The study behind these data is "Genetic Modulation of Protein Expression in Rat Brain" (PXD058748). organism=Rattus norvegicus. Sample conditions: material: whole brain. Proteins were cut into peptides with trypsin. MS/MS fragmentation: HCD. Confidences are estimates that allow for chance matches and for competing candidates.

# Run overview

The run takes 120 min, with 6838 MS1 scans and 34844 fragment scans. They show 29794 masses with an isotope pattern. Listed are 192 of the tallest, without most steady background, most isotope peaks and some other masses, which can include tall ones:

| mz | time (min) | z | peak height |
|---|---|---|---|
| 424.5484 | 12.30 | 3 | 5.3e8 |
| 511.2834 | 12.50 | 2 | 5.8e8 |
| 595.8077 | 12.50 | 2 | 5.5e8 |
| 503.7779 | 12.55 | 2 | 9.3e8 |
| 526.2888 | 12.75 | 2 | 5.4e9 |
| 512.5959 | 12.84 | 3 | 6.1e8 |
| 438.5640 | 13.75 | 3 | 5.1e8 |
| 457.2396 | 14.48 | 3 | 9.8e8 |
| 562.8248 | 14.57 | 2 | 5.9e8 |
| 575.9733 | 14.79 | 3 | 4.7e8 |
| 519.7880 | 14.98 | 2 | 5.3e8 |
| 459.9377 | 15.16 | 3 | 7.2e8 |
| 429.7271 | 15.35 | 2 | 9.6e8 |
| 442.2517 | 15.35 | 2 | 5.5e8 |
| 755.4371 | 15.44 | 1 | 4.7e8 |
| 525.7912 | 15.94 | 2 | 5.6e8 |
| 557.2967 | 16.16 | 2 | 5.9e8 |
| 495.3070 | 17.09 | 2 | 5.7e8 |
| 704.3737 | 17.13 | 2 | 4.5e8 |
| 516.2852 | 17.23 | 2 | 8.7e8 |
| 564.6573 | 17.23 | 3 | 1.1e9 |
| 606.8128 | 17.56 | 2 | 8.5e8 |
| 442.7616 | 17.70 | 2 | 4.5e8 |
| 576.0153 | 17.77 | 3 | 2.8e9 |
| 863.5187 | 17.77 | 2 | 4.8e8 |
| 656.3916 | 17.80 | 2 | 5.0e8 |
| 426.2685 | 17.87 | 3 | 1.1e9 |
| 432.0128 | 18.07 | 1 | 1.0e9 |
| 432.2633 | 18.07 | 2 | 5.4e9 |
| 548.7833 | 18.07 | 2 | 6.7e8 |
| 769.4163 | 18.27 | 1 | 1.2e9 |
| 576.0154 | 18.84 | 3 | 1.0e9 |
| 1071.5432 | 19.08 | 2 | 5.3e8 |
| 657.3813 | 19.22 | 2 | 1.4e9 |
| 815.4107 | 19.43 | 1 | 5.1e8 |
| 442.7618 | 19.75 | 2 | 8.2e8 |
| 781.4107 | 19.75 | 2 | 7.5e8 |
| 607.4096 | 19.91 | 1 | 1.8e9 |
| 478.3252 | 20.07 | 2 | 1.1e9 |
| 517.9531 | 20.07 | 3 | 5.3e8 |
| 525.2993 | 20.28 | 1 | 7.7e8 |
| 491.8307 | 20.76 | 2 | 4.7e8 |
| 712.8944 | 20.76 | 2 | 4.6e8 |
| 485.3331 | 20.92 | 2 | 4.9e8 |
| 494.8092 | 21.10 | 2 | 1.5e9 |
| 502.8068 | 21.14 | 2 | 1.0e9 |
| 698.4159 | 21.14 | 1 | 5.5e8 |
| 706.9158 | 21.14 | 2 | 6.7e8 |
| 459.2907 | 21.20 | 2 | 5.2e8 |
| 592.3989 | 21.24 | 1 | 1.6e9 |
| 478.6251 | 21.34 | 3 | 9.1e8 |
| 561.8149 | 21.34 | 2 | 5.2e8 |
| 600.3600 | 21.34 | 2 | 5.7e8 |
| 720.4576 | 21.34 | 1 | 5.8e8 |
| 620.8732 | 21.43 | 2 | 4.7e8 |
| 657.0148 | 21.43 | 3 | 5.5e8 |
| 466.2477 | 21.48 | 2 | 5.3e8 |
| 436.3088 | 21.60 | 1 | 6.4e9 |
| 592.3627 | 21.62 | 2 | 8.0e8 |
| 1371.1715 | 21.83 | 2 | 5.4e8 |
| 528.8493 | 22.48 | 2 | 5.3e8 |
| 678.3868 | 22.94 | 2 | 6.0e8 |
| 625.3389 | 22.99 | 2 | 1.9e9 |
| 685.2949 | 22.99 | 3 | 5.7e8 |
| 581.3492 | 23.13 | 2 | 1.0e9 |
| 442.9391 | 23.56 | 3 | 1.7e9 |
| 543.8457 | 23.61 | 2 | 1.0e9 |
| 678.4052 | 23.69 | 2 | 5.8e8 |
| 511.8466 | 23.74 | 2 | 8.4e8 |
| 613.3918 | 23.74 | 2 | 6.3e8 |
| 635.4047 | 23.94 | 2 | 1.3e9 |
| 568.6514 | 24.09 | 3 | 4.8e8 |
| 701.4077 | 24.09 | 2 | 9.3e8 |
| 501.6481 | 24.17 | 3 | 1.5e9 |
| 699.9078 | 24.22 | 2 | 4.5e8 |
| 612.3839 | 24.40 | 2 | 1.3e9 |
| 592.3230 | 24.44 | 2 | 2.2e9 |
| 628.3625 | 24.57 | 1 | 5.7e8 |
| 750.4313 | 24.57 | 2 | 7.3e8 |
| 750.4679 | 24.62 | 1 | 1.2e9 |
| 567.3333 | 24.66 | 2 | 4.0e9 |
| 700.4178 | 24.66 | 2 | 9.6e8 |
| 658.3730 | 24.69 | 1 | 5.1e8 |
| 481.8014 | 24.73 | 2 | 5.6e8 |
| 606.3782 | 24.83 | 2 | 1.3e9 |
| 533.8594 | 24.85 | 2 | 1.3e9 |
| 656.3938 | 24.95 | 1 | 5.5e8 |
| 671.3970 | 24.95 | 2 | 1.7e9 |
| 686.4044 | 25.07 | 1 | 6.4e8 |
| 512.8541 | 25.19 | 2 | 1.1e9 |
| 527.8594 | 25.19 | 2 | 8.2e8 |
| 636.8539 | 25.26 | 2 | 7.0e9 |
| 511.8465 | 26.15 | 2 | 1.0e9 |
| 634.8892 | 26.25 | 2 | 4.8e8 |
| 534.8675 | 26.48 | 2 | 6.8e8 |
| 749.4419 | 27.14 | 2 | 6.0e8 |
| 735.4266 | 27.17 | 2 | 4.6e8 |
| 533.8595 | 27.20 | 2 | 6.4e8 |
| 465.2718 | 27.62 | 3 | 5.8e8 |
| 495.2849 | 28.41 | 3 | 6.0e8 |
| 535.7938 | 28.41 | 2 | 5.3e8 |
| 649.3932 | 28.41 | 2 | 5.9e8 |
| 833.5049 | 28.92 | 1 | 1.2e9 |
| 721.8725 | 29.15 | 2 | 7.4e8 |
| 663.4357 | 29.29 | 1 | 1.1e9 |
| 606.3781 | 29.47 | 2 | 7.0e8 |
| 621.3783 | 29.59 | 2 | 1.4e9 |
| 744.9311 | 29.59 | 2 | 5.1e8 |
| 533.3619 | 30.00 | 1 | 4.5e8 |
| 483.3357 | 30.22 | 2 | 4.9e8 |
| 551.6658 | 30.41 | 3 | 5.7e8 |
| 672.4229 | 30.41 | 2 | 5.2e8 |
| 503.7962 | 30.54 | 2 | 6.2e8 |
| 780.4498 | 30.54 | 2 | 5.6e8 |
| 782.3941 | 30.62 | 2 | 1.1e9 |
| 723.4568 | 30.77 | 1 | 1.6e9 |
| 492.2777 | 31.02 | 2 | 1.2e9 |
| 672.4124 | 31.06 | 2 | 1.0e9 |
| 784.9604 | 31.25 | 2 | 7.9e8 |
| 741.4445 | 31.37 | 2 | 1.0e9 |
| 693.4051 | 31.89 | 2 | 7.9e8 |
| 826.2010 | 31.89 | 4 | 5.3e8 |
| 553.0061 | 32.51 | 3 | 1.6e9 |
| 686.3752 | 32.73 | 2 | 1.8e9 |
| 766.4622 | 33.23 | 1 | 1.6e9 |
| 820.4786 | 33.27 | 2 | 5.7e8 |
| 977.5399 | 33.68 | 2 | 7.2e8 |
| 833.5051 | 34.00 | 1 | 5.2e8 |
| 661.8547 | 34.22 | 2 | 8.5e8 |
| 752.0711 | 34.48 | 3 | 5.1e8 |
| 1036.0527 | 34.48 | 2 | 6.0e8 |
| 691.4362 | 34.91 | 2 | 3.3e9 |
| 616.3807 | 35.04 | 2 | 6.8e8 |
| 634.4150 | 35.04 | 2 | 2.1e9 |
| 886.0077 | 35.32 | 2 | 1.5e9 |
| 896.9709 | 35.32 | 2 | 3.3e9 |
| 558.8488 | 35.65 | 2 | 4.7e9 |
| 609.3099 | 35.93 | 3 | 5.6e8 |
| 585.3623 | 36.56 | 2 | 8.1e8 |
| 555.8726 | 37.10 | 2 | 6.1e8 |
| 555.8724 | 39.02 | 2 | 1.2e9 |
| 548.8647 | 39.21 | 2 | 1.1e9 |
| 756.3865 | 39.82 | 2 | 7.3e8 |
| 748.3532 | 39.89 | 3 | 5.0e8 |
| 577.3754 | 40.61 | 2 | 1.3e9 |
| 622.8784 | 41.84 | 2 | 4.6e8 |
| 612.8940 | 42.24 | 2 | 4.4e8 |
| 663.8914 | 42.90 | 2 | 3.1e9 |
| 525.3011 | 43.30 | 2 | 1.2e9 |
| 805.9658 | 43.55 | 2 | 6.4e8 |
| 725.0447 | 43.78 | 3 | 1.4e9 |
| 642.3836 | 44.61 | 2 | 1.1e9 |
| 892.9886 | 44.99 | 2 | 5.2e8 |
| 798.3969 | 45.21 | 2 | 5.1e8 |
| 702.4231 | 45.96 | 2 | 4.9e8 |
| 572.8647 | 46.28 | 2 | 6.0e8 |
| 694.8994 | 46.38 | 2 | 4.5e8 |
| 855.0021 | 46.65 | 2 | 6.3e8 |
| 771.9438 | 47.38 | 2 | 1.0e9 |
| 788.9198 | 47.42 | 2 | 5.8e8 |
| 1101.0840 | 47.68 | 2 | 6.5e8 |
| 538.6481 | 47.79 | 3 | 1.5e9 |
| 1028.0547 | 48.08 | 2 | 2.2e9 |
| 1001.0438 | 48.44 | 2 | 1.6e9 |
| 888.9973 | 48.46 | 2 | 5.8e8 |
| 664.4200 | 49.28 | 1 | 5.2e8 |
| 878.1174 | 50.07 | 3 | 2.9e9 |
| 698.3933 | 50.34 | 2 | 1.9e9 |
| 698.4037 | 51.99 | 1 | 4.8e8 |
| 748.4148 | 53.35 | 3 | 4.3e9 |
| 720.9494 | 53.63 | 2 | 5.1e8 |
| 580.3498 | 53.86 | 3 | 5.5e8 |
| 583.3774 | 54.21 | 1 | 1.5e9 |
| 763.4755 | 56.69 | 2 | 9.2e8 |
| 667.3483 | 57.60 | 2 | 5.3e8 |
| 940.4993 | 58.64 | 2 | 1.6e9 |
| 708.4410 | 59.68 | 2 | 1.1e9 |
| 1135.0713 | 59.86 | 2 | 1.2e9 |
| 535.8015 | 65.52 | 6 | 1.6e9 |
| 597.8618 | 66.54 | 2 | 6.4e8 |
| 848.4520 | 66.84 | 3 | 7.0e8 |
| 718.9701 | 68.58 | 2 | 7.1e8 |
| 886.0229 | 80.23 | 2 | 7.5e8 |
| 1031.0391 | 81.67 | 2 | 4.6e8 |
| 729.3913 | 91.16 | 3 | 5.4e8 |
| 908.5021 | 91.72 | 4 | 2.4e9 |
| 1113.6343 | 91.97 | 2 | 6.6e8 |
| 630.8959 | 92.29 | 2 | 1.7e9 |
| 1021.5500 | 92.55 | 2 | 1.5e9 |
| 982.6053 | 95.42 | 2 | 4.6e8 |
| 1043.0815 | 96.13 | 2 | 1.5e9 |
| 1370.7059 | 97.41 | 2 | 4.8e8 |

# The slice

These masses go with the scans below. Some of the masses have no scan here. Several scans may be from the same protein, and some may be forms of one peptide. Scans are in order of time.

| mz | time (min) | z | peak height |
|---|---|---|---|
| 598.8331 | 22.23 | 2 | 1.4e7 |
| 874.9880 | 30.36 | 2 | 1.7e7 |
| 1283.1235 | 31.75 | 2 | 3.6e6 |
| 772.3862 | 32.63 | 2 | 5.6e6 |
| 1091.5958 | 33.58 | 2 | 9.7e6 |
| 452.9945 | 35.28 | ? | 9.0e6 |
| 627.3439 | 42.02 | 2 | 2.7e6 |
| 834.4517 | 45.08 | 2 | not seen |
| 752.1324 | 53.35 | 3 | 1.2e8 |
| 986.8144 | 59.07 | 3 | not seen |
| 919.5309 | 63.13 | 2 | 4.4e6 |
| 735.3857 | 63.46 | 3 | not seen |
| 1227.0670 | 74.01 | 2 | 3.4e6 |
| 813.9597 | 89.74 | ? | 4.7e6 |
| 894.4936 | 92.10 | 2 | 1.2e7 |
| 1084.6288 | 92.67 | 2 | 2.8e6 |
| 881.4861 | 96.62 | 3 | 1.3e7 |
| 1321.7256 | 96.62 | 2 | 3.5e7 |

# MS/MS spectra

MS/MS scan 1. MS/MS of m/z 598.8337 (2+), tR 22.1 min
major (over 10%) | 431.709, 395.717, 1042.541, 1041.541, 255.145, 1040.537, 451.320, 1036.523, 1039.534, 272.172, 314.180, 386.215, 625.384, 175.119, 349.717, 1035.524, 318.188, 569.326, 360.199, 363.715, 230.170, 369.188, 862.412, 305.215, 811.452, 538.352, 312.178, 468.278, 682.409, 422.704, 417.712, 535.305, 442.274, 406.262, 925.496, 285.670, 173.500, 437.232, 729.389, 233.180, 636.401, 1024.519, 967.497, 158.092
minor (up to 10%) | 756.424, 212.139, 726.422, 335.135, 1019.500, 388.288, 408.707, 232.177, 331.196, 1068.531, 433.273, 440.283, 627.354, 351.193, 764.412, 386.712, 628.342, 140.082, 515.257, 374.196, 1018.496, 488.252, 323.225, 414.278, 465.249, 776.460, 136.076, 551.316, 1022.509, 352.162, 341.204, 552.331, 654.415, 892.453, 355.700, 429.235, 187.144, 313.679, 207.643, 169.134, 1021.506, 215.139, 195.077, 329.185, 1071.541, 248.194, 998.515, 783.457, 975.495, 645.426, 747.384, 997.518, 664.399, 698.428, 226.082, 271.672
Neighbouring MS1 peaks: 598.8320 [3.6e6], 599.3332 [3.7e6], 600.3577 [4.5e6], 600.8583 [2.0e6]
Candidates, best first:
* [TMTpro]-YTIENPR	99%
Protein: Staphylococcal nuclease domain-containing protein 1 (Snd1, Q66X93)
Ions assigned: {"175.119": "y1", "272.172": "y2", "386.215": "y3", "515.257": "y4", "628.342": "y5", "729.389": "y6", "468.278": "b1", "569.326": "b2", "682.409": "b3", "811.452": "b4", "925.496": "b5", "158.092": "y1-NH3", "255.145": "y2-NH3", "369.188": "y3-NH3", "551.316": "b2-H2O", "664.399": "b3-H2O", "440.283": "a1", "654.415": "a3", "783.457": "a4", "136.076": "imm Y", "305.215": "tag ion"}

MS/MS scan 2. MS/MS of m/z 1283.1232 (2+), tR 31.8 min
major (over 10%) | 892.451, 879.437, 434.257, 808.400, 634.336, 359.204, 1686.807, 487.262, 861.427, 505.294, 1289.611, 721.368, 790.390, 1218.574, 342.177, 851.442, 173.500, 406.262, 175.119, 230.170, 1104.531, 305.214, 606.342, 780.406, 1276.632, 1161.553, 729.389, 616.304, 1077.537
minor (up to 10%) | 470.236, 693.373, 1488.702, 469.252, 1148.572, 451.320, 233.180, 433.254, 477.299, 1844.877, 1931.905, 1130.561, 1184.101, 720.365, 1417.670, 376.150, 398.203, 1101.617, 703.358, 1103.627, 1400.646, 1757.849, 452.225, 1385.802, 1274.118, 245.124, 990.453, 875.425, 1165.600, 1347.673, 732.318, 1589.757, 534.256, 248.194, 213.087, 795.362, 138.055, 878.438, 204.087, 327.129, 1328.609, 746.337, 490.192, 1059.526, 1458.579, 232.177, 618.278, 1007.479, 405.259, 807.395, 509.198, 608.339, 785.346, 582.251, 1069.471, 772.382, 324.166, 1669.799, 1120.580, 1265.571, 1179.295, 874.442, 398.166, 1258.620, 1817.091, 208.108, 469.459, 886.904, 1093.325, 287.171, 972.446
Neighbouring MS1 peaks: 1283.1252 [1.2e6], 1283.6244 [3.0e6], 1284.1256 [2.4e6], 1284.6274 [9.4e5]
Candidates, best first:
* [TMTpro]-EAESSAPTAQAGGPDYLEQPSR	99%
Protein: Ubiquitin carboxyl-terminal hydrolase 25 (Usp25, A0A8I5ZPF8)
Ions assigned: {"175.119": "y1", "359.204": "y3", "487.262": "y4", "616.304": "y5", "729.389": "y6", "892.451": "y7", "1007.479": "y8", "1104.531": "y9", "1161.553": "y10", "1218.574": "y11", "1289.611": "y12", "1417.670": "y13", "1488.702": "y14", "1589.757": "y15", "1686.807": "y16", "1757.849": "y17", "1844.877": "y18", "1931.905": "y19", "434.257": "b1", "505.294": "b2", "634.336": "b3", "721.368": "b4", "808.400": "b5", "879.437": "b6", "1077.537": "b8", "1148.572": "b9", "1276.632": "b10", "1347.673": "b11", "245.124": "y2-NH3", "342.177": "y3-NH3", "469.252": "y4-H2O", "470.236": "y4-NH3", "874.442": "y7-H2O", "875.425": "y7-NH3", "990.453": "y8-NH3", "1400.646": "y13-NH3", "703.358": "b4-H2O", "790.390": "b5-H2O", "861.427": "b6-H2O", "1059.526": "b8-H2O", "1130.561": "b9-H2O", "1258.620": "b10-H2O", "406.262": "a1", "477.299": "a2", "606.342": "a3", "693.373": "a4", "780.406": "a5", "851.442": "a6", "1120.580": "a9", "1274.118": "parent-H2O^2", "213.087": "PD internal", "327.129": "GGPD internal", "376.150": "PDY internal", "398.203": "PTAQ internal", "534.256": "YLEQ internal", "618.278": "PDYLE internal", "746.337": "PDYLEQ internal", "305.214": "tag ion"}

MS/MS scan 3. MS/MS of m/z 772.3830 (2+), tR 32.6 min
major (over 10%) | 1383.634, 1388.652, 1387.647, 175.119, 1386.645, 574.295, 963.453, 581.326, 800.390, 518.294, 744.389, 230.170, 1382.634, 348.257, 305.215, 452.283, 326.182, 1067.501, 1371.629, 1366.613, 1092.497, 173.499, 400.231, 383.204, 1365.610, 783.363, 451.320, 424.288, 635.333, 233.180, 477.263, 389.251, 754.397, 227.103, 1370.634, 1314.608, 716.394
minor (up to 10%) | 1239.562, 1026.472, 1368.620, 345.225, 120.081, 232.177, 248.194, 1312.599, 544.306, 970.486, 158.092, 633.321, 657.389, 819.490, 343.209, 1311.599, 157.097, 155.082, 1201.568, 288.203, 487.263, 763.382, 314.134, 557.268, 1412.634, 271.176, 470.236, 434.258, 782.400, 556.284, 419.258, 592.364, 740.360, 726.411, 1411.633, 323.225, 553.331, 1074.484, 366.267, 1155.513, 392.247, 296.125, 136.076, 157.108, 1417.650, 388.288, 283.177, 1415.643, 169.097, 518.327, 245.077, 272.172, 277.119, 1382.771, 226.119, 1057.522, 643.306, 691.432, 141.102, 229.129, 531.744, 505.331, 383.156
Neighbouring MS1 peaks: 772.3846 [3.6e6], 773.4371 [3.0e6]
Candidates, best first:
* [TMTpro]-GDSAFEDETLR	99%
Protein: Tubby-like protein (Tulp3, F1M656)
Ions assigned: {"175.119": "y1", "288.203": "y2", "389.251": "y3", "518.294": "y4", "633.321": "y5", "1067.501": "y9", "477.263": "b2", "635.333": "b4", "782.400": "b5", "1026.472": "b7", "1155.513": "b8", "157.108": "y1-H2O", "158.092": "y1-NH3", "271.176": "y2-NH3", "763.382": "parent-H2O^2", "120.081": "imm F", "305.215": "tag ion"}

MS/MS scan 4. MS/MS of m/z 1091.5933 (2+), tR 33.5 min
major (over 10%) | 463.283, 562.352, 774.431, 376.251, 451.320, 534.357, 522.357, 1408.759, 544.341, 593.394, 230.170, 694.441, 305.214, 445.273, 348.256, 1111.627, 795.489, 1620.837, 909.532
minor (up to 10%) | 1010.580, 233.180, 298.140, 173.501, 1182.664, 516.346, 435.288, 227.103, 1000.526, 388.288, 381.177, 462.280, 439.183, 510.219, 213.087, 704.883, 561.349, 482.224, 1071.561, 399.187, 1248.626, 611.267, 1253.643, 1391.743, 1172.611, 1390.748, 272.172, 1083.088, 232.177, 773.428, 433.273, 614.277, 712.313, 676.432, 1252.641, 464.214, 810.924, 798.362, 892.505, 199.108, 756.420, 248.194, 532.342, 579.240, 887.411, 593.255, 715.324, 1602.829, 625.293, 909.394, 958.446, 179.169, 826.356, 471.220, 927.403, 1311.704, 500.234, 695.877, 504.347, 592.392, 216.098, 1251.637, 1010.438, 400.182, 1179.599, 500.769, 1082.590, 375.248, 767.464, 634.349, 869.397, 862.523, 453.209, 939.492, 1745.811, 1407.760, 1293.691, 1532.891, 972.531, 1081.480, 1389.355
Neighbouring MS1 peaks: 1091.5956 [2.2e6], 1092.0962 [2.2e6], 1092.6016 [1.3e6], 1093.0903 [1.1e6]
Candidates, best first:
* [TMTpro]-ASVPDPEATTNTTAAK[TMTpro]	99%
Protein: Protein phosphatase 1 regulatory subunit (Ppp1r12b, A6ICC9)
Ions assigned: {"451.320": "y1", "522.357": "y2", "593.394": "y3", "694.441": "y4", "795.489": "y5", "909.532": "y6", "1010.580": "y7", "1111.627": "y8", "1182.664": "y9", "1311.704": "y10", "1408.759": "y11", "704.883": "y11^2", "1620.837": "y13", "810.924": "y13^2", "376.251": "b1", "463.283": "b2", "562.352": "b3", "774.431": "b5", "1000.526": "b7", "1071.561": "b8", "1172.611": "b9", "504.347": "y2-H2O", "676.432": "y4-H2O", "892.505": "y6-NH3", "1293.691": "y10-H2O", "1390.748": "y11-H2O", "1391.743": "y11-NH3", "695.877": "y11-H2O^2", "1602.829": "y13-H2O", "445.273": "b2-H2O", "544.341": "b3-H2O", "756.420": "b5-H2O", "348.256": "a1", "435.288": "a2", "534.357": "a3", "972.531": "a7", "1082.590": "parent-H2O^2", "1083.088": "parent-NH3^2", "199.108": "PE-CO internal", "213.087": "PD internal", "216.098": "TN internal", "227.103": "PE internal", "298.140": "PEA internal", "399.187": "SVPD internal", "439.183": "PDPE internal", "500.234": "PEATT internal", "510.219": "PDPEA internal", "611.267": "PDPEAT internal", "614.277": "PEATTN internal", "305.214": "tag ion"}

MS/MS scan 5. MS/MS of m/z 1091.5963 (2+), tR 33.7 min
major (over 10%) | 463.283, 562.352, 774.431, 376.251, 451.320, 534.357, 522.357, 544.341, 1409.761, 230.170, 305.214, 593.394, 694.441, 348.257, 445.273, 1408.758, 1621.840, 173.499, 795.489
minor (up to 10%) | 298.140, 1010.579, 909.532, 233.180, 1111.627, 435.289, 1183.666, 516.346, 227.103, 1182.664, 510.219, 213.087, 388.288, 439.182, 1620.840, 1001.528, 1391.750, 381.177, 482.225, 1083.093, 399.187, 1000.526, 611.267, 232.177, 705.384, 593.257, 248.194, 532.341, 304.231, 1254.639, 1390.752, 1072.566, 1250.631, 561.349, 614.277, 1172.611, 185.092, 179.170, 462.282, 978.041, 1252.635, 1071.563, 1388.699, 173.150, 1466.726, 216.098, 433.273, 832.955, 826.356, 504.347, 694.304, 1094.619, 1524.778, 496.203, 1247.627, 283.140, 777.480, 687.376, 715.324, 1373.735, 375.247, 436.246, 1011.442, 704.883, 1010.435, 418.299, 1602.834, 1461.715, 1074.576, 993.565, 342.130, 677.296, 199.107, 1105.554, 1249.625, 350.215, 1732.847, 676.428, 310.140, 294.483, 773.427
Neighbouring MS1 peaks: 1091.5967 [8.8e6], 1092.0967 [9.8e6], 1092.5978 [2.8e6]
The same precursor as scan 4 and at about the same time. Shared peaks include scan 4's y5, y6, y7, y8, y9, y11, y11^2 and y13.
Candidates, best first:
* [TMTpro]-ASVPDPEATTNTTAAK[TMTpro]	99%
Protein: Protein phosphatase 1 regulatory subunit (Ppp1r12b, A6ICC9)
Ions assigned: {"451.320": "y1", "522.357": "y2", "593.394": "y3", "694.441": "y4", "795.489": "y5", "909.532": "y6", "1010.579": "y7", "1111.627": "y8", "1182.664": "y9", "1408.758": "y11", "704.883": "y11^2", "1620.840": "y13", "376.251": "b1", "463.283": "b2", "562.352": "b3", "774.431": "b5", "1000.526": "b7", "1071.563": "b8", "1172.611": "b9", "504.347": "y2-H2O", "676.428": "y4-H2O", "777.480": "y5-H2O", "1390.752": "y11-H2O", "1602.834": "y13-H2O", "445.273": "b2-H2O", "544.341": "b3-H2O", "348.257": "a1", "435.289": "a2", "534.357": "a3", "185.092": "PD-CO internal", "199.107": "PE-CO internal", "213.087": "PD internal", "216.098": "TN internal", "227.103": "PE internal", "298.140": "PEA internal", "310.140": "PDP internal", "342.130": "DPE internal", "399.187": "SVPD internal", "439.182": "PDPE internal", "510.219": "PDPEA internal", "611.267": "PDPEAT internal", "614.277": "PEATTN internal", "305.214": "tag ion", "1072.566": "b8+i", "1183.666": "y9+i"}

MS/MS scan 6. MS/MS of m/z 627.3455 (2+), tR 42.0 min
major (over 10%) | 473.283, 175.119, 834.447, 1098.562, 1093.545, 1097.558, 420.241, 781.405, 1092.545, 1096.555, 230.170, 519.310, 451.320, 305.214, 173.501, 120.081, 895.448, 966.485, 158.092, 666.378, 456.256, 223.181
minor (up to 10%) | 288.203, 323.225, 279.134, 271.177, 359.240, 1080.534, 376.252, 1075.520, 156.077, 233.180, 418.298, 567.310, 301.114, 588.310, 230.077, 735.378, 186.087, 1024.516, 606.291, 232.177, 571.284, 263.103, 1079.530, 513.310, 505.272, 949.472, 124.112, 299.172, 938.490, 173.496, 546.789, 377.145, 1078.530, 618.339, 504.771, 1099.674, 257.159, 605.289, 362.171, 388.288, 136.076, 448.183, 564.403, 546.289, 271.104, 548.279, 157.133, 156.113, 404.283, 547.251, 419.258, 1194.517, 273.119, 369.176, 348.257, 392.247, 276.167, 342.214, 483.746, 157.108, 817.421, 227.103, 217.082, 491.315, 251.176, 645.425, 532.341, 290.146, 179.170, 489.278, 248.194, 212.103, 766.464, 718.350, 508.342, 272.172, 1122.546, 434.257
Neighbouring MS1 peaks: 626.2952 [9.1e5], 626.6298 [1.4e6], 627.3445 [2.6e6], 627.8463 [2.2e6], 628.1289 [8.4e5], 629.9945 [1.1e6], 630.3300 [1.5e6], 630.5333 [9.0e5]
Candidates, best first:
* [TMTpro]-DVFDNAIR	99%
Protein: Rho-related BTB domain containing 2 (Rhobtb2, A0ABK0KXC8)
Ions assigned: {"175.119": "y1", "288.203": "y2", "359.240": "y3", "473.283": "y4", "588.310": "y5", "735.378": "y6", "834.447": "y7", "420.241": "b1", "519.310": "b2", "666.378": "b3", "781.405": "b4", "895.448": "b5", "966.485": "b6", "157.108": "y1-H2O", "158.092": "y1-NH3", "271.177": "y2-NH3", "342.214": "y3-NH3", "456.256": "y4-NH3", "571.284": "y5-NH3", "718.350": "y6-NH3", "817.421": "y7-NH3", "392.247": "a1", "491.315": "a2", "938.490": "a6", "618.339": "parent-H2O^2", "186.087": "NA internal", "230.077": "DN internal", "263.103": "FD internal", "299.172": "NAI internal", "301.114": "DNA internal", "362.171": "VFD internal", "377.145": "FDN internal", "448.183": "FDNA internal", "120.081": "imm F", "305.214": "tag ion"}

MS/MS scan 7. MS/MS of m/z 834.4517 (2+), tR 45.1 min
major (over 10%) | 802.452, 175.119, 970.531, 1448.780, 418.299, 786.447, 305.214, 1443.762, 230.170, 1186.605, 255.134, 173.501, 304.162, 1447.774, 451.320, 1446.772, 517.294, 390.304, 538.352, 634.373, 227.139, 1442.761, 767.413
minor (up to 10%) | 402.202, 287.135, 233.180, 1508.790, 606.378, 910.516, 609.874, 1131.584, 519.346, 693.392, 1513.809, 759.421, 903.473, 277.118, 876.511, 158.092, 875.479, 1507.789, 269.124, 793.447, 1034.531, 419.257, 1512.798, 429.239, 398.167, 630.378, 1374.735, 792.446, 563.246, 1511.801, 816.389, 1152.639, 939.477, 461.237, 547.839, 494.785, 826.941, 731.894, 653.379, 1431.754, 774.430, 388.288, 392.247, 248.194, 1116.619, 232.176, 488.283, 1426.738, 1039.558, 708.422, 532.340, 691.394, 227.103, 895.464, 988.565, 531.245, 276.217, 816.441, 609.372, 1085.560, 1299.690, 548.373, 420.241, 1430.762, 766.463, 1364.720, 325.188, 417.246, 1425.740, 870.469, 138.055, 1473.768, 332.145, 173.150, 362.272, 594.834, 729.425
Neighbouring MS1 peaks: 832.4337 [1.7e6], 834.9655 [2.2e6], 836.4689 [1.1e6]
Candidates, best first:
* [TMTpro]-ITDGTM[Oxidation]LQAIER	99%
Protein: Coatomer subunit gamma-2 (Copg2, D4ABY2)
Ions assigned: {"175.119": "y1", "304.162": "y2", "417.246": "y3", "488.283": "y4", "729.425": "y6", "1034.531": "y9", "418.299": "b1", "519.346": "b2", "634.373": "b3", "691.394": "b4", "792.446": "b5", "939.477": "b6", "158.092": "y1-NH3", "287.135": "y2-NH3", "970.531": "y9-CH4SO", "1085.560": "y10-CH4SO", "1186.605": "y11-CH4SO", "774.430": "b5-H2O", "875.479": "b6-CH4SO", "988.565": "b7-CH4SO", "1116.619": "b8-CH4SO", "390.304": "a1", "606.378": "a3", "802.452": "parent-CH4SO^2", "305.214": "tag ion"}

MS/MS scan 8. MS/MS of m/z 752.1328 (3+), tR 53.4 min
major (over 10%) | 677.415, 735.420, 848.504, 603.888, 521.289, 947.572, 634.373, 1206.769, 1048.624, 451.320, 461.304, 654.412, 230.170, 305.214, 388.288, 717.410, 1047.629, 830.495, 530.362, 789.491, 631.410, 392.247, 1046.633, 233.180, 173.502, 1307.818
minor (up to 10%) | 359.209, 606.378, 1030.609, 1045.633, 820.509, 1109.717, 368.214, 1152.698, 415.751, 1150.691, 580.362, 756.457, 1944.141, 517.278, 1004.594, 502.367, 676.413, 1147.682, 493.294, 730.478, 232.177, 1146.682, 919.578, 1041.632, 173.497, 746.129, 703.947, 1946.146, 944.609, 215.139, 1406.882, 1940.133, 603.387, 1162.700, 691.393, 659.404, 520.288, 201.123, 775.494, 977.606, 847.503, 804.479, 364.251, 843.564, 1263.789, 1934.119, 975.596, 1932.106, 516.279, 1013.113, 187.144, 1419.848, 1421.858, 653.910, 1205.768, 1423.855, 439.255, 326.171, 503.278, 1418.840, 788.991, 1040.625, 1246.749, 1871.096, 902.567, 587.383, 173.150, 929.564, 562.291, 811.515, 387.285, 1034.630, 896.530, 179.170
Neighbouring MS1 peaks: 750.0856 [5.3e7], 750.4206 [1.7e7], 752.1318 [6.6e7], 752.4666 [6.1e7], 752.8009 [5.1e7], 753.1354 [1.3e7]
Candidates, best first:
* [TMTpro]-SEITLVTPK[TMTpro]PEK[TMTpro]	99%
Protein: Coatomer subunit gamma-2 (Copg2, D4ABY2)
Ions assigned: {"451.320": "y1", "580.362": "y2", "677.415": "y3", "1109.717": "y4", "1206.769": "y5", "603.888": "y5^2", "1307.818": "y6", "654.412": "y6^2", "1406.882": "y7", "703.947": "y7^2", "392.247": "b1", "521.289": "b2", "634.373": "b3", "735.420": "b4", "848.504": "b5", "947.572": "b6", "1048.624": "b7", "789.491": "b9^2", "659.404": "y3-H2O", "503.278": "b2-H2O", "717.410": "b4-H2O", "830.495": "b5-H2O", "929.564": "b6-H2O", "1030.609": "b7-H2O", "364.251": "a1", "493.294": "a2", "606.378": "a3", "820.509": "a5", "919.578": "a6", "746.129": "parent-H2O^3", "187.144": "IT-CO internal", "201.123": "VT internal", "215.139": "IT internal", "502.367": "PK[TMTpro]-CO internal", "530.362": "PK[TMTpro] internal", "631.410": "TPK[TMTpro] internal", "730.478": "VTPK[TMTpro] internal", "756.457": "PK[TMTpro]PE internal", "305.214": "tag ion"}

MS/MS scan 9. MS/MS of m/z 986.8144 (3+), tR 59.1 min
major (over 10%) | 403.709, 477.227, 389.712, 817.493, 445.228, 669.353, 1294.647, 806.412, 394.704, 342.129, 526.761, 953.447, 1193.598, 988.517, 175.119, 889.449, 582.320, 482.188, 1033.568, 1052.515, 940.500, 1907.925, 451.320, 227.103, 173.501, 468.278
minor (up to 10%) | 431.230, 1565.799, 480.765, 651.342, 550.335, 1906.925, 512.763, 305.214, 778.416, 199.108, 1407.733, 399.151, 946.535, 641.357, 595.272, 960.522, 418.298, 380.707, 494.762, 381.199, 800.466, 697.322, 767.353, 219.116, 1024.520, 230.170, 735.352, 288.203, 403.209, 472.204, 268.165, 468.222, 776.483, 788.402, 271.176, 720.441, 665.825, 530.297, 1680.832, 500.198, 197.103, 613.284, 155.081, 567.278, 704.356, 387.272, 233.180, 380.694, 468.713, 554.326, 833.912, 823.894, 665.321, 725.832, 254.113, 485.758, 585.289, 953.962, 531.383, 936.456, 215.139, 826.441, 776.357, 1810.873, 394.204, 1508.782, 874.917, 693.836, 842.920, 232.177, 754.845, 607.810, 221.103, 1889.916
Candidates, best first:
* [TMTpro]-YNSHM[Oxidation]VPEDGTLTC[Carbamidomethyl]SEPGIYVLR	99%
Protein: SEC14-like protein 2 (Sec14l2, Q99MS0)
Ions assigned: {"175.119": "y1", "288.203": "y2", "387.272": "y3", "550.335": "y4", "720.441": "y6", "817.493": "y7", "946.535": "y8", "1033.568": "y9", "1193.598": "y10", "1294.647": "y11", "1407.733": "y12", "1508.782": "y13", "1565.799": "y14", "1680.832": "y15", "1906.925": "y17", "953.962": "y17^2", "468.278": "b1", "582.320": "b2", "669.353": "b3", "806.412": "b4", "403.709": "b4^2", "953.447": "b5", "477.227": "b5^2", "1052.515": "b6", "526.761": "b6^2", "697.322": "b9^2", "725.832": "b10^2", "776.357": "b11^2", "271.176": "y2-NH3", "800.466": "y7-NH3", "651.342": "b3-H2O", "788.402": "b4-H2O", "394.704": "b4-H2O^2", "889.449": "b5-CH4SO", "468.222": "b5-H2O^2", "468.713": "b5-NH3^2", "988.517": "b6-CH4SO", "767.353": "b11-H2O^2", "823.894": "b12-H2O^2", "874.917": "b13-NH3^2", "554.326": "a2", "641.357": "a3", "778.416": "a4", "1024.520": "a6", "155.081": "PG internal", "199.108": "PE-CO internal", "215.139": "TL internal", "227.103": "PE internal", "268.165": "PGI internal", "342.129": "PED internal", "399.151": "PEDG internal", "431.230": "PGIY internal", "500.198": "PEDGT internal", "530.297": "PGIYV internal", "613.284": "PEDGTL internal", "305.214": "tag ion", "1907.925": "y17+i"}

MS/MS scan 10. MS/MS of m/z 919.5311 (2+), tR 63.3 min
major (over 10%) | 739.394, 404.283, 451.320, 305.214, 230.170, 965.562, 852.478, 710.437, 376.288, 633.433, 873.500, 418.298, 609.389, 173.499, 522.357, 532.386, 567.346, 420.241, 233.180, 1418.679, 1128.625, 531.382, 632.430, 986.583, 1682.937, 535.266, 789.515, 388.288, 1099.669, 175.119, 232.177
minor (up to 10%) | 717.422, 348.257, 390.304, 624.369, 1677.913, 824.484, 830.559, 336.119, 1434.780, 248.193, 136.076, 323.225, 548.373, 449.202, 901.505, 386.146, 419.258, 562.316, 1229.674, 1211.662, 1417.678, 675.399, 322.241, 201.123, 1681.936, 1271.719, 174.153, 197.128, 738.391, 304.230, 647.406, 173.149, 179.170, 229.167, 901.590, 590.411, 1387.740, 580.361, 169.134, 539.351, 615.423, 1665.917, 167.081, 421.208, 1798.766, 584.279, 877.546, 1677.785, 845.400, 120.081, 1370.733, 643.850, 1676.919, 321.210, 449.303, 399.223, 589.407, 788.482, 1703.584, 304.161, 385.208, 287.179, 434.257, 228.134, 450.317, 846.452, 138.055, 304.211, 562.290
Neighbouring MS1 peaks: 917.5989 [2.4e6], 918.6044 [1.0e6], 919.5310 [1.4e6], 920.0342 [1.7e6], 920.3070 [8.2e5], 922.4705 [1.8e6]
Candidates, best first:
* [TMTpro]-VYGDIIYTSAK[TMTpro]	99%
Protein: Succinate-semialdehyde dehydrogenase, mitochondrial (Aldh5a1, A0ABK0LYL6)
Ions assigned: {"451.320": "y1", "522.357": "y2", "609.389": "y3", "710.437": "y4", "873.500": "y5", "986.583": "y6", "1099.669": "y7", "1271.719": "y9", "1434.780": "y10", "404.283": "b1", "567.346": "b2", "624.369": "b3", "739.394": "b4", "852.478": "b5", "965.562": "b6", "1128.625": "b7", "1229.674": "b8", "1387.740": "b10", "1211.662": "b8-H2O", "376.288": "a1", "539.351": "a2", "824.484": "a5", "336.119": "YGD internal", "399.223": "GDII internal", "449.202": "YGDI internal", "136.076": "imm Y", "305.214": "tag ion"}

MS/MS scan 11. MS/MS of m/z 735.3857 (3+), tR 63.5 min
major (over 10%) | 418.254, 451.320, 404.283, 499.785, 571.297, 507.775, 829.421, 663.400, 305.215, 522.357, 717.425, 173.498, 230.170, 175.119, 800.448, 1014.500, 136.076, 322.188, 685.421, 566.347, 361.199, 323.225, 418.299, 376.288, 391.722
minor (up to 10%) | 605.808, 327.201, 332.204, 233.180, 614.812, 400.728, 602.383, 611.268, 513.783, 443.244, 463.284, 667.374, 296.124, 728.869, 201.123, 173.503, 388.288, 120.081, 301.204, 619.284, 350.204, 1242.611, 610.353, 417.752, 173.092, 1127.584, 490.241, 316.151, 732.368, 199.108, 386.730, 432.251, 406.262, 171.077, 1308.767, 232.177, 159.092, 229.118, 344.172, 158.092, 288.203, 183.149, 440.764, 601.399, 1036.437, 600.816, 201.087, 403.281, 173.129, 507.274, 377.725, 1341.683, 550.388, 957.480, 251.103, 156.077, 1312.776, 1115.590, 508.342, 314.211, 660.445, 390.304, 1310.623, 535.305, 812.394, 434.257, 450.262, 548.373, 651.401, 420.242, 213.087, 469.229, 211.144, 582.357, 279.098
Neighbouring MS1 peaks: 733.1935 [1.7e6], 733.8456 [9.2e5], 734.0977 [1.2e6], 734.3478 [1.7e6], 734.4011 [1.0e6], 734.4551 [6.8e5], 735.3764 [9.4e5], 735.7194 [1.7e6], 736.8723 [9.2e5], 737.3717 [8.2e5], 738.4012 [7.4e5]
Candidates, best first:
* [TMTpro]-VPM[Oxidation]NTVDLGQPIEEWR	99%
Protein: Synaptotagmin-2 (Syt2, P29101)
Ions assigned: {"175.119": "y1", "361.199": "y2", "490.241": "y3", "619.284": "y4", "732.368": "y5", "829.421": "y6", "957.480": "y7", "1014.500": "y8", "1127.584": "y9", "1242.611": "y10", "1341.683": "y11", "404.283": "b1", "158.092": "y1-NH3", "344.172": "y2-NH3", "812.394": "y6-NH3", "376.288": "a1", "159.092": "imm W", "305.215": "tag ion"}

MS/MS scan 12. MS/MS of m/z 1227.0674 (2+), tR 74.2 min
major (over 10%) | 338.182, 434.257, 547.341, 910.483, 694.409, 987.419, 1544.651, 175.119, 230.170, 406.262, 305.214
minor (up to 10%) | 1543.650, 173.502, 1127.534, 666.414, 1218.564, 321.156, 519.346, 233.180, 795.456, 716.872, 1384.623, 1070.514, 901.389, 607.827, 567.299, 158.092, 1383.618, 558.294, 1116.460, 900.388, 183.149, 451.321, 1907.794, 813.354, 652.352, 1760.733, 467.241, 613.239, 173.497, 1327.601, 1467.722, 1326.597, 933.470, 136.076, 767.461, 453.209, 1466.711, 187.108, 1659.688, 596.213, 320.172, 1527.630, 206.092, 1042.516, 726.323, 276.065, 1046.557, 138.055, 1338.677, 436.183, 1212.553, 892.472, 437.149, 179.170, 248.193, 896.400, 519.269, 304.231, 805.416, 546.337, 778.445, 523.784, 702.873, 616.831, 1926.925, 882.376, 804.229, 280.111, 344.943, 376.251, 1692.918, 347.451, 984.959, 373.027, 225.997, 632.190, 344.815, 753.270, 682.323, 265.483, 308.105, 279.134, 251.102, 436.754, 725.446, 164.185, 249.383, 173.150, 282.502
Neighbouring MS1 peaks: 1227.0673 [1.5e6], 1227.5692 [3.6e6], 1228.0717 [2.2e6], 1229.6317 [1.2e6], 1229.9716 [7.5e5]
Candidates, best first:
* [TMTpro]-ELFTDC[Carbamidomethyl]GPLESSSLC[Carbamidomethyl]DYR	99%
Protein: H(+)/Cl(-) exchange transporter 3 (Clcn3, P51792)
Ions assigned: {"175.119": "y1", "338.182": "y2", "453.209": "y3", "613.239": "y4", "726.323": "y5", "813.354": "y6", "900.388": "y7", "987.419": "y8", "1116.460": "y9", "1326.597": "y11", "1383.618": "y12", "1543.650": "y13", "434.257": "b1", "547.341": "b2", "694.409": "b3", "795.456": "b4", "910.483": "b5", "1070.514": "b6", "1127.534": "b7", "1466.711": "b10", "158.092": "y1-NH3", "320.172": "y2-H2O", "321.156": "y2-NH3", "436.183": "y3-NH3", "596.213": "y4-NH3", "882.376": "y7-H2O", "892.472": "b5-H2O", "406.262": "a1", "519.346": "a2", "666.414": "a3", "767.461": "a4", "1042.516": "a6", "1218.564": "parent-NH3^2", "276.065": "DC[Carbamidomethyl] internal", "136.076": "imm Y", "305.214": "tag ion", "1327.601": "y11+i", "1384.623": "y12+i", "1467.722": "b10+i"}

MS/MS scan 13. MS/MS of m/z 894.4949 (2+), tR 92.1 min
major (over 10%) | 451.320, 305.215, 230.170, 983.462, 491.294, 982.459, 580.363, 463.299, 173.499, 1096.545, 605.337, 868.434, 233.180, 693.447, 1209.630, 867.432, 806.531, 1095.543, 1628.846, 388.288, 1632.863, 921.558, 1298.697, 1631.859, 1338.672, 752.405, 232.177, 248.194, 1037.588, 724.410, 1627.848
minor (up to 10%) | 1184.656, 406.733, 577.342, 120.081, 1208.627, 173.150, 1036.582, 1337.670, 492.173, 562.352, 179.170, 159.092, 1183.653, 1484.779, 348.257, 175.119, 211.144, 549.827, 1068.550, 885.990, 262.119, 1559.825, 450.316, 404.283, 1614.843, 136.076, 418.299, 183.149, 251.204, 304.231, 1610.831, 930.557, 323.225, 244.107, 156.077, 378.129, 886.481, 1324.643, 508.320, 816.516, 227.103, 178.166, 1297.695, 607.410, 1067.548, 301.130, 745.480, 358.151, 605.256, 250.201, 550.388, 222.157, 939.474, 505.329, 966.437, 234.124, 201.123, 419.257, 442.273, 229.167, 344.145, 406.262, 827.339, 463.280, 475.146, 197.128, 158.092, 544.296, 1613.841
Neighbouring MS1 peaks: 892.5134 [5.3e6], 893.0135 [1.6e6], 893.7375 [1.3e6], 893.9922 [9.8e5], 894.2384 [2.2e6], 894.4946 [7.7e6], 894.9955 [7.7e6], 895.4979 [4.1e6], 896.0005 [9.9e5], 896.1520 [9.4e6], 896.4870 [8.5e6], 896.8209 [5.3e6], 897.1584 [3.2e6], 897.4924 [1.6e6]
Candidates, best first:
* [TMTpro]-WNFDDLLEK[TMTpro]	99%
Protein: Developmentally-regulated GTP-binding protein 1 (Drg1, Q5I0F0)
Ions assigned: {"451.320": "y1", "580.363": "y2", "693.447": "y3", "806.531": "y4", "921.558": "y5", "1036.582": "y6", "1183.653": "y7", "1297.695": "y8", "491.294": "b1", "605.337": "b2", "752.405": "b3", "867.432": "b4", "982.459": "b5", "1095.543": "b6", "1208.627": "b7", "1337.670": "b8", "562.352": "y2-H2O", "463.299": "a1", "577.342": "a2", "724.410": "a3", "1067.548": "a6", "234.124": "NF-CO internal", "262.119": "NF internal", "344.145": "DDL internal", "378.129": "FDD internal", "492.173": "NFDD internal", "120.081": "imm F", "159.092": "imm W", "305.215": "tag ion", "1184.656": "y7+i"}

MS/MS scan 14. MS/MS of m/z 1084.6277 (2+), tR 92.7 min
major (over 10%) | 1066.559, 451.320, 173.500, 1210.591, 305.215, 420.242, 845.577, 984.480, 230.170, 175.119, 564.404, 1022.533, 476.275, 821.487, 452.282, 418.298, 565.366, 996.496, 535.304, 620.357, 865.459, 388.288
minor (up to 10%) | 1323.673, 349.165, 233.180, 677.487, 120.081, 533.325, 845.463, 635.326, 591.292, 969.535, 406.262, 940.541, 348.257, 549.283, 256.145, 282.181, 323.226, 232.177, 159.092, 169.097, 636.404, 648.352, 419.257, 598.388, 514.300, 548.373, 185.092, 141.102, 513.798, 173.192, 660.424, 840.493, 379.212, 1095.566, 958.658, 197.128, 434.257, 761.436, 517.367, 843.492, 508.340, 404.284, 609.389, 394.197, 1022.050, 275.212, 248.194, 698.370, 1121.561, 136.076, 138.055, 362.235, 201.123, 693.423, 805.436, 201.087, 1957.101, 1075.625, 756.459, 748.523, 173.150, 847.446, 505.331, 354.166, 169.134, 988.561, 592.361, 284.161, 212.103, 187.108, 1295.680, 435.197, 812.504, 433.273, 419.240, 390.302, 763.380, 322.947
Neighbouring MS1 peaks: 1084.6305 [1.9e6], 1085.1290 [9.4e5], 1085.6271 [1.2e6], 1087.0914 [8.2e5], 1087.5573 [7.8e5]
Candidates, best first:
* [TMTpro]-DLSSGTMVDIPALIK[TMTpro]	99%
Protein: Death-associated protein kinase 1 (Dapk1, A0A0G2K5V8)
Ions assigned: {"451.320": "y1", "564.404": "y2", "677.487": "y3", "748.523": "y4", "845.577": "y5", "958.658": "y6", "420.242": "b1", "533.325": "b2", "620.357": "b3", "865.459": "b6", "996.496": "b7", "1095.566": "b8", "1210.591": "b9", "1323.673": "b10", "847.446": "b6-H2O", "505.331": "a2", "592.361": "a3", "1295.680": "a10", "1075.625": "parent-H2O^2", "282.181": "IPA internal", "305.215": "tag ion"}

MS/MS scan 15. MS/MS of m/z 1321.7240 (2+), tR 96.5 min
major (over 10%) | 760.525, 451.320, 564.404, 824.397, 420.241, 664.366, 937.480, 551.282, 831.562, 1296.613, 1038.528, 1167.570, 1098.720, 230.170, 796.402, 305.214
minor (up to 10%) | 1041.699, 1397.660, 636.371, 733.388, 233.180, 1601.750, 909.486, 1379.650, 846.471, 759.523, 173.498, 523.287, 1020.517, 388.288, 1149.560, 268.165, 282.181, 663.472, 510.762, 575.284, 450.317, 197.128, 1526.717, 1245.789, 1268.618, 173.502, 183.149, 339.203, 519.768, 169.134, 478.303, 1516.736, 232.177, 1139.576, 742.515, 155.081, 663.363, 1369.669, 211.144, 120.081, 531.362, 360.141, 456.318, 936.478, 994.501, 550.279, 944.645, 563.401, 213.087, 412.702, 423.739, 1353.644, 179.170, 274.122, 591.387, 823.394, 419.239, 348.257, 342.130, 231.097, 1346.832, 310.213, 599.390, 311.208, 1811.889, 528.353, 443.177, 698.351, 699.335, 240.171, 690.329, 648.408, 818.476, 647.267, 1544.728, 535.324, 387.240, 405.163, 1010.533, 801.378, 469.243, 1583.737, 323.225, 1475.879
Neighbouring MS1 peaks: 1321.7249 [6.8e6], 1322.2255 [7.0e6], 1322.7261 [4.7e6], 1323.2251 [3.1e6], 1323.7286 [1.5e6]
Candidates, best first:
* [TMTpro]-DMLC[Carbamidomethyl]ITEETFGPLAPVIK[TMTpro]	99%
Protein: Succinate-semialdehyde dehydrogenase, mitochondrial (Aldh5a1, A0ABK0LYL6)
Ions assigned: {"451.320": "y1", "564.404": "y2", "663.472": "y3", "760.525": "y4", "831.562": "y5", "944.645": "y6", "1041.699": "y7", "1098.720": "y8", "1245.789": "y9", "1346.832": "y10", "1475.879": "y11", "420.241": "b1", "551.282": "b2", "664.366": "b3", "824.397": "b4", "937.480": "b5", "1038.528": "b6", "1167.570": "b7", "1296.613": "b8", "1397.660": "b9", "1544.728": "b10", "1601.750": "b11", "1811.889": "b13", "742.515": "y4-H2O", "1020.517": "b6-H2O", "1149.560": "b7-H2O", "1379.650": "b9-H2O", "1526.717": "b10-H2O", "1583.737": "b11-H2O", "523.287": "a2", "636.371": "a3", "796.402": "a4", "909.486": "a5", "1010.533": "a6", "1139.576": "a7", "1268.618": "a8", "1369.669": "a9", "1516.736": "a10", "155.081": "GP internal", "169.134": "PV-CO internal", "183.149": "PL-CO internal", "197.128": "PV internal", "211.144": "PL internal", "213.087": "TE-H2O internal", "231.097": "TE internal", "268.165": "GPL internal", "274.122": "LC[Carbamidomethyl] internal", "282.181": "PLA internal", "310.213": "PVI internal", "339.203": "GPLA internal", "342.130": "TEE-H2O internal", "360.141": "TEE internal", "405.163": "MLC[Carbamidomethyl] internal", "478.303": "PLAPV internal", "591.387": "PLAPVI internal", "120.081": "imm F", "305.214": "tag ion"}

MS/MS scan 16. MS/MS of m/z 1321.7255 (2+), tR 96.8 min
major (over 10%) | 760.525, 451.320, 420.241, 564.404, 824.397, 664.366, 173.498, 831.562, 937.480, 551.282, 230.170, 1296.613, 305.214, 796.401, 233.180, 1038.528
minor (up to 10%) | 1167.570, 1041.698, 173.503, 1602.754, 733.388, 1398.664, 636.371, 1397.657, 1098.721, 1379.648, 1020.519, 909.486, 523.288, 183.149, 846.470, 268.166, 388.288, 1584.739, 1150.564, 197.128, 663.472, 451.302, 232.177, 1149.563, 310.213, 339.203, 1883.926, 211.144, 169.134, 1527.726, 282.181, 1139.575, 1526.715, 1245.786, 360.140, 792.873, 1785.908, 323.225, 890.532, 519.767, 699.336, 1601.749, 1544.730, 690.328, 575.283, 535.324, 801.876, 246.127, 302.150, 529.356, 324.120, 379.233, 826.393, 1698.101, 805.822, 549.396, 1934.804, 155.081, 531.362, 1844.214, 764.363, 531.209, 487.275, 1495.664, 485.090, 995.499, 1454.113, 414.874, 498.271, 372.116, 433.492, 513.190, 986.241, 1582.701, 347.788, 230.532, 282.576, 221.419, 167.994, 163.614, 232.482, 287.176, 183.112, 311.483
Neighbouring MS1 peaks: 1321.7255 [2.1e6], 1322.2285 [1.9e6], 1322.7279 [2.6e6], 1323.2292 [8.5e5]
The same precursor as scan 15 and at about the same time. Recurring here: scan 15's y1, y2, y3, y4, y5, y7, y8 and y9.
Candidates, best first:
* [TMTpro]-DMLC[Carbamidomethyl]ITEETFGPLAPVIK[TMTpro]	99%
Protein: Succinate-semialdehyde dehydrogenase, mitochondrial (Aldh5a1, A0ABK0LYL6)
Ions assigned: {"451.320": "y1", "564.404": "y2", "663.472": "y3", "760.525": "y4", "831.562": "y5", "1041.698": "y7", "1098.721": "y8", "1245.786": "y9", "420.241": "b1", "551.282": "b2", "664.366": "b3", "824.397": "b4", "937.480": "b5", "1038.528": "b6", "1167.570": "b7", "1296.613": "b8", "1397.657": "b9", "1544.730": "b10", "1601.749": "b11", "1020.519": "b6-H2O", "1149.563": "b7-H2O", "1379.648": "b9-H2O", "1526.715": "b10-H2O", "523.288": "a2", "636.371": "a3", "796.401": "a4", "909.486": "a5", "1139.575": "a7", "155.081": "GP internal", "169.134": "PV-CO internal", "183.149": "PL-CO internal", "197.128": "PV internal", "211.144": "PL internal", "268.166": "GPL internal", "282.181": "PLA internal", "302.150": "FGP internal", "310.213": "PVI internal", "339.203": "GPLA internal", "360.140": "TEE internal", "379.233": "PLAP internal", "305.214": "tag ion", "1150.564": "b7-H2O+i", "1398.664": "b9+i", "1527.726": "b10-H2O+i"}

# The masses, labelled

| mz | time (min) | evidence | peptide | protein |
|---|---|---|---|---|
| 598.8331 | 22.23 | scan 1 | [TMTpro]-YTIENPR | Snd1 |
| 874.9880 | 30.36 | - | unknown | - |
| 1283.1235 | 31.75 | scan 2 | [TMTpro]-EAESSAPTAQAGGPDYLEQPSR | Usp25 |
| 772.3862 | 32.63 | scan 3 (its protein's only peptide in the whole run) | [TMTpro]-GDSAFEDETLR | Tulp3 (rests on one peptide) |
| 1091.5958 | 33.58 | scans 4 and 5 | [TMTpro]-ASVPDPEATTNTTAAK[TMTpro] | Ppp1r12b |
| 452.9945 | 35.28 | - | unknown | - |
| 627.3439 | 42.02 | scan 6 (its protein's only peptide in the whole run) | [TMTpro]-DVFDNAIR | Rhobtb2 (rests on one peptide) |
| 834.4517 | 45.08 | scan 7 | [TMTpro]-ITDGTM[Oxidation]LQAIER | Copg2 |
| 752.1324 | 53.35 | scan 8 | [TMTpro]-SEITLVTPK[TMTpro]PEK[TMTpro] | Copg2 |
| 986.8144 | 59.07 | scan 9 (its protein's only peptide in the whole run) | [TMTpro]-YNSHM[Oxidation]VPEDGTLTC[Carbamidomethyl]SEPGIYVLR | Sec14l2 (rests on one peptide) |
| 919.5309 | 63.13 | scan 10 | [TMTpro]-VYGDIIYTSAK[TMTpro] | Aldh5a1 |
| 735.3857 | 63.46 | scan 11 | [TMTpro]-VPM[Oxidation]NTVDLGQPIEEWR | Syt2 |
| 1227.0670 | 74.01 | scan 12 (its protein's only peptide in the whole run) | [TMTpro]-ELFTDC[Carbamidomethyl]GPLESSSLC[Carbamidomethyl]DYR | Clcn3 (rests on one peptide) |
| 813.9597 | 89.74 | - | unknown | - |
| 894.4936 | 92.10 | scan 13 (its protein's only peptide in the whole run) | [TMTpro]-WNFDDLLEK[TMTpro] | Drg1 (rests on one peptide) |
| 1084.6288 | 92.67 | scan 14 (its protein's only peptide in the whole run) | [TMTpro]-DLSSGTMVDIPALIK[TMTpro] | Dapk1 (rests on one peptide) |
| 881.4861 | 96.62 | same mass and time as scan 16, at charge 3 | [TMTpro]-DMLC[Carbamidomethyl]ITEETFGPLAPVIK[TMTpro] | Aldh5a1 |
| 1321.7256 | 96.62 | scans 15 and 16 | [TMTpro]-DMLC[Carbamidomethyl]ITEETFGPLAPVIK[TMTpro] | Aldh5a1 |

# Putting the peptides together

- Scans 7 and 8: 2 peptides of Coatomer subunit gamma-2 (Copg2, D4ABY2). These scans cover residues 131-142 and 590-601 of its 715 residues.
- Scans 10, 15 and 16: 2 peptides of Succinate-semialdehyde dehydrogenase, mitochondrial (Aldh5a1, A0ABK0LYL6). These scans cover residues 253-263 and 510-527 of its 614 residues.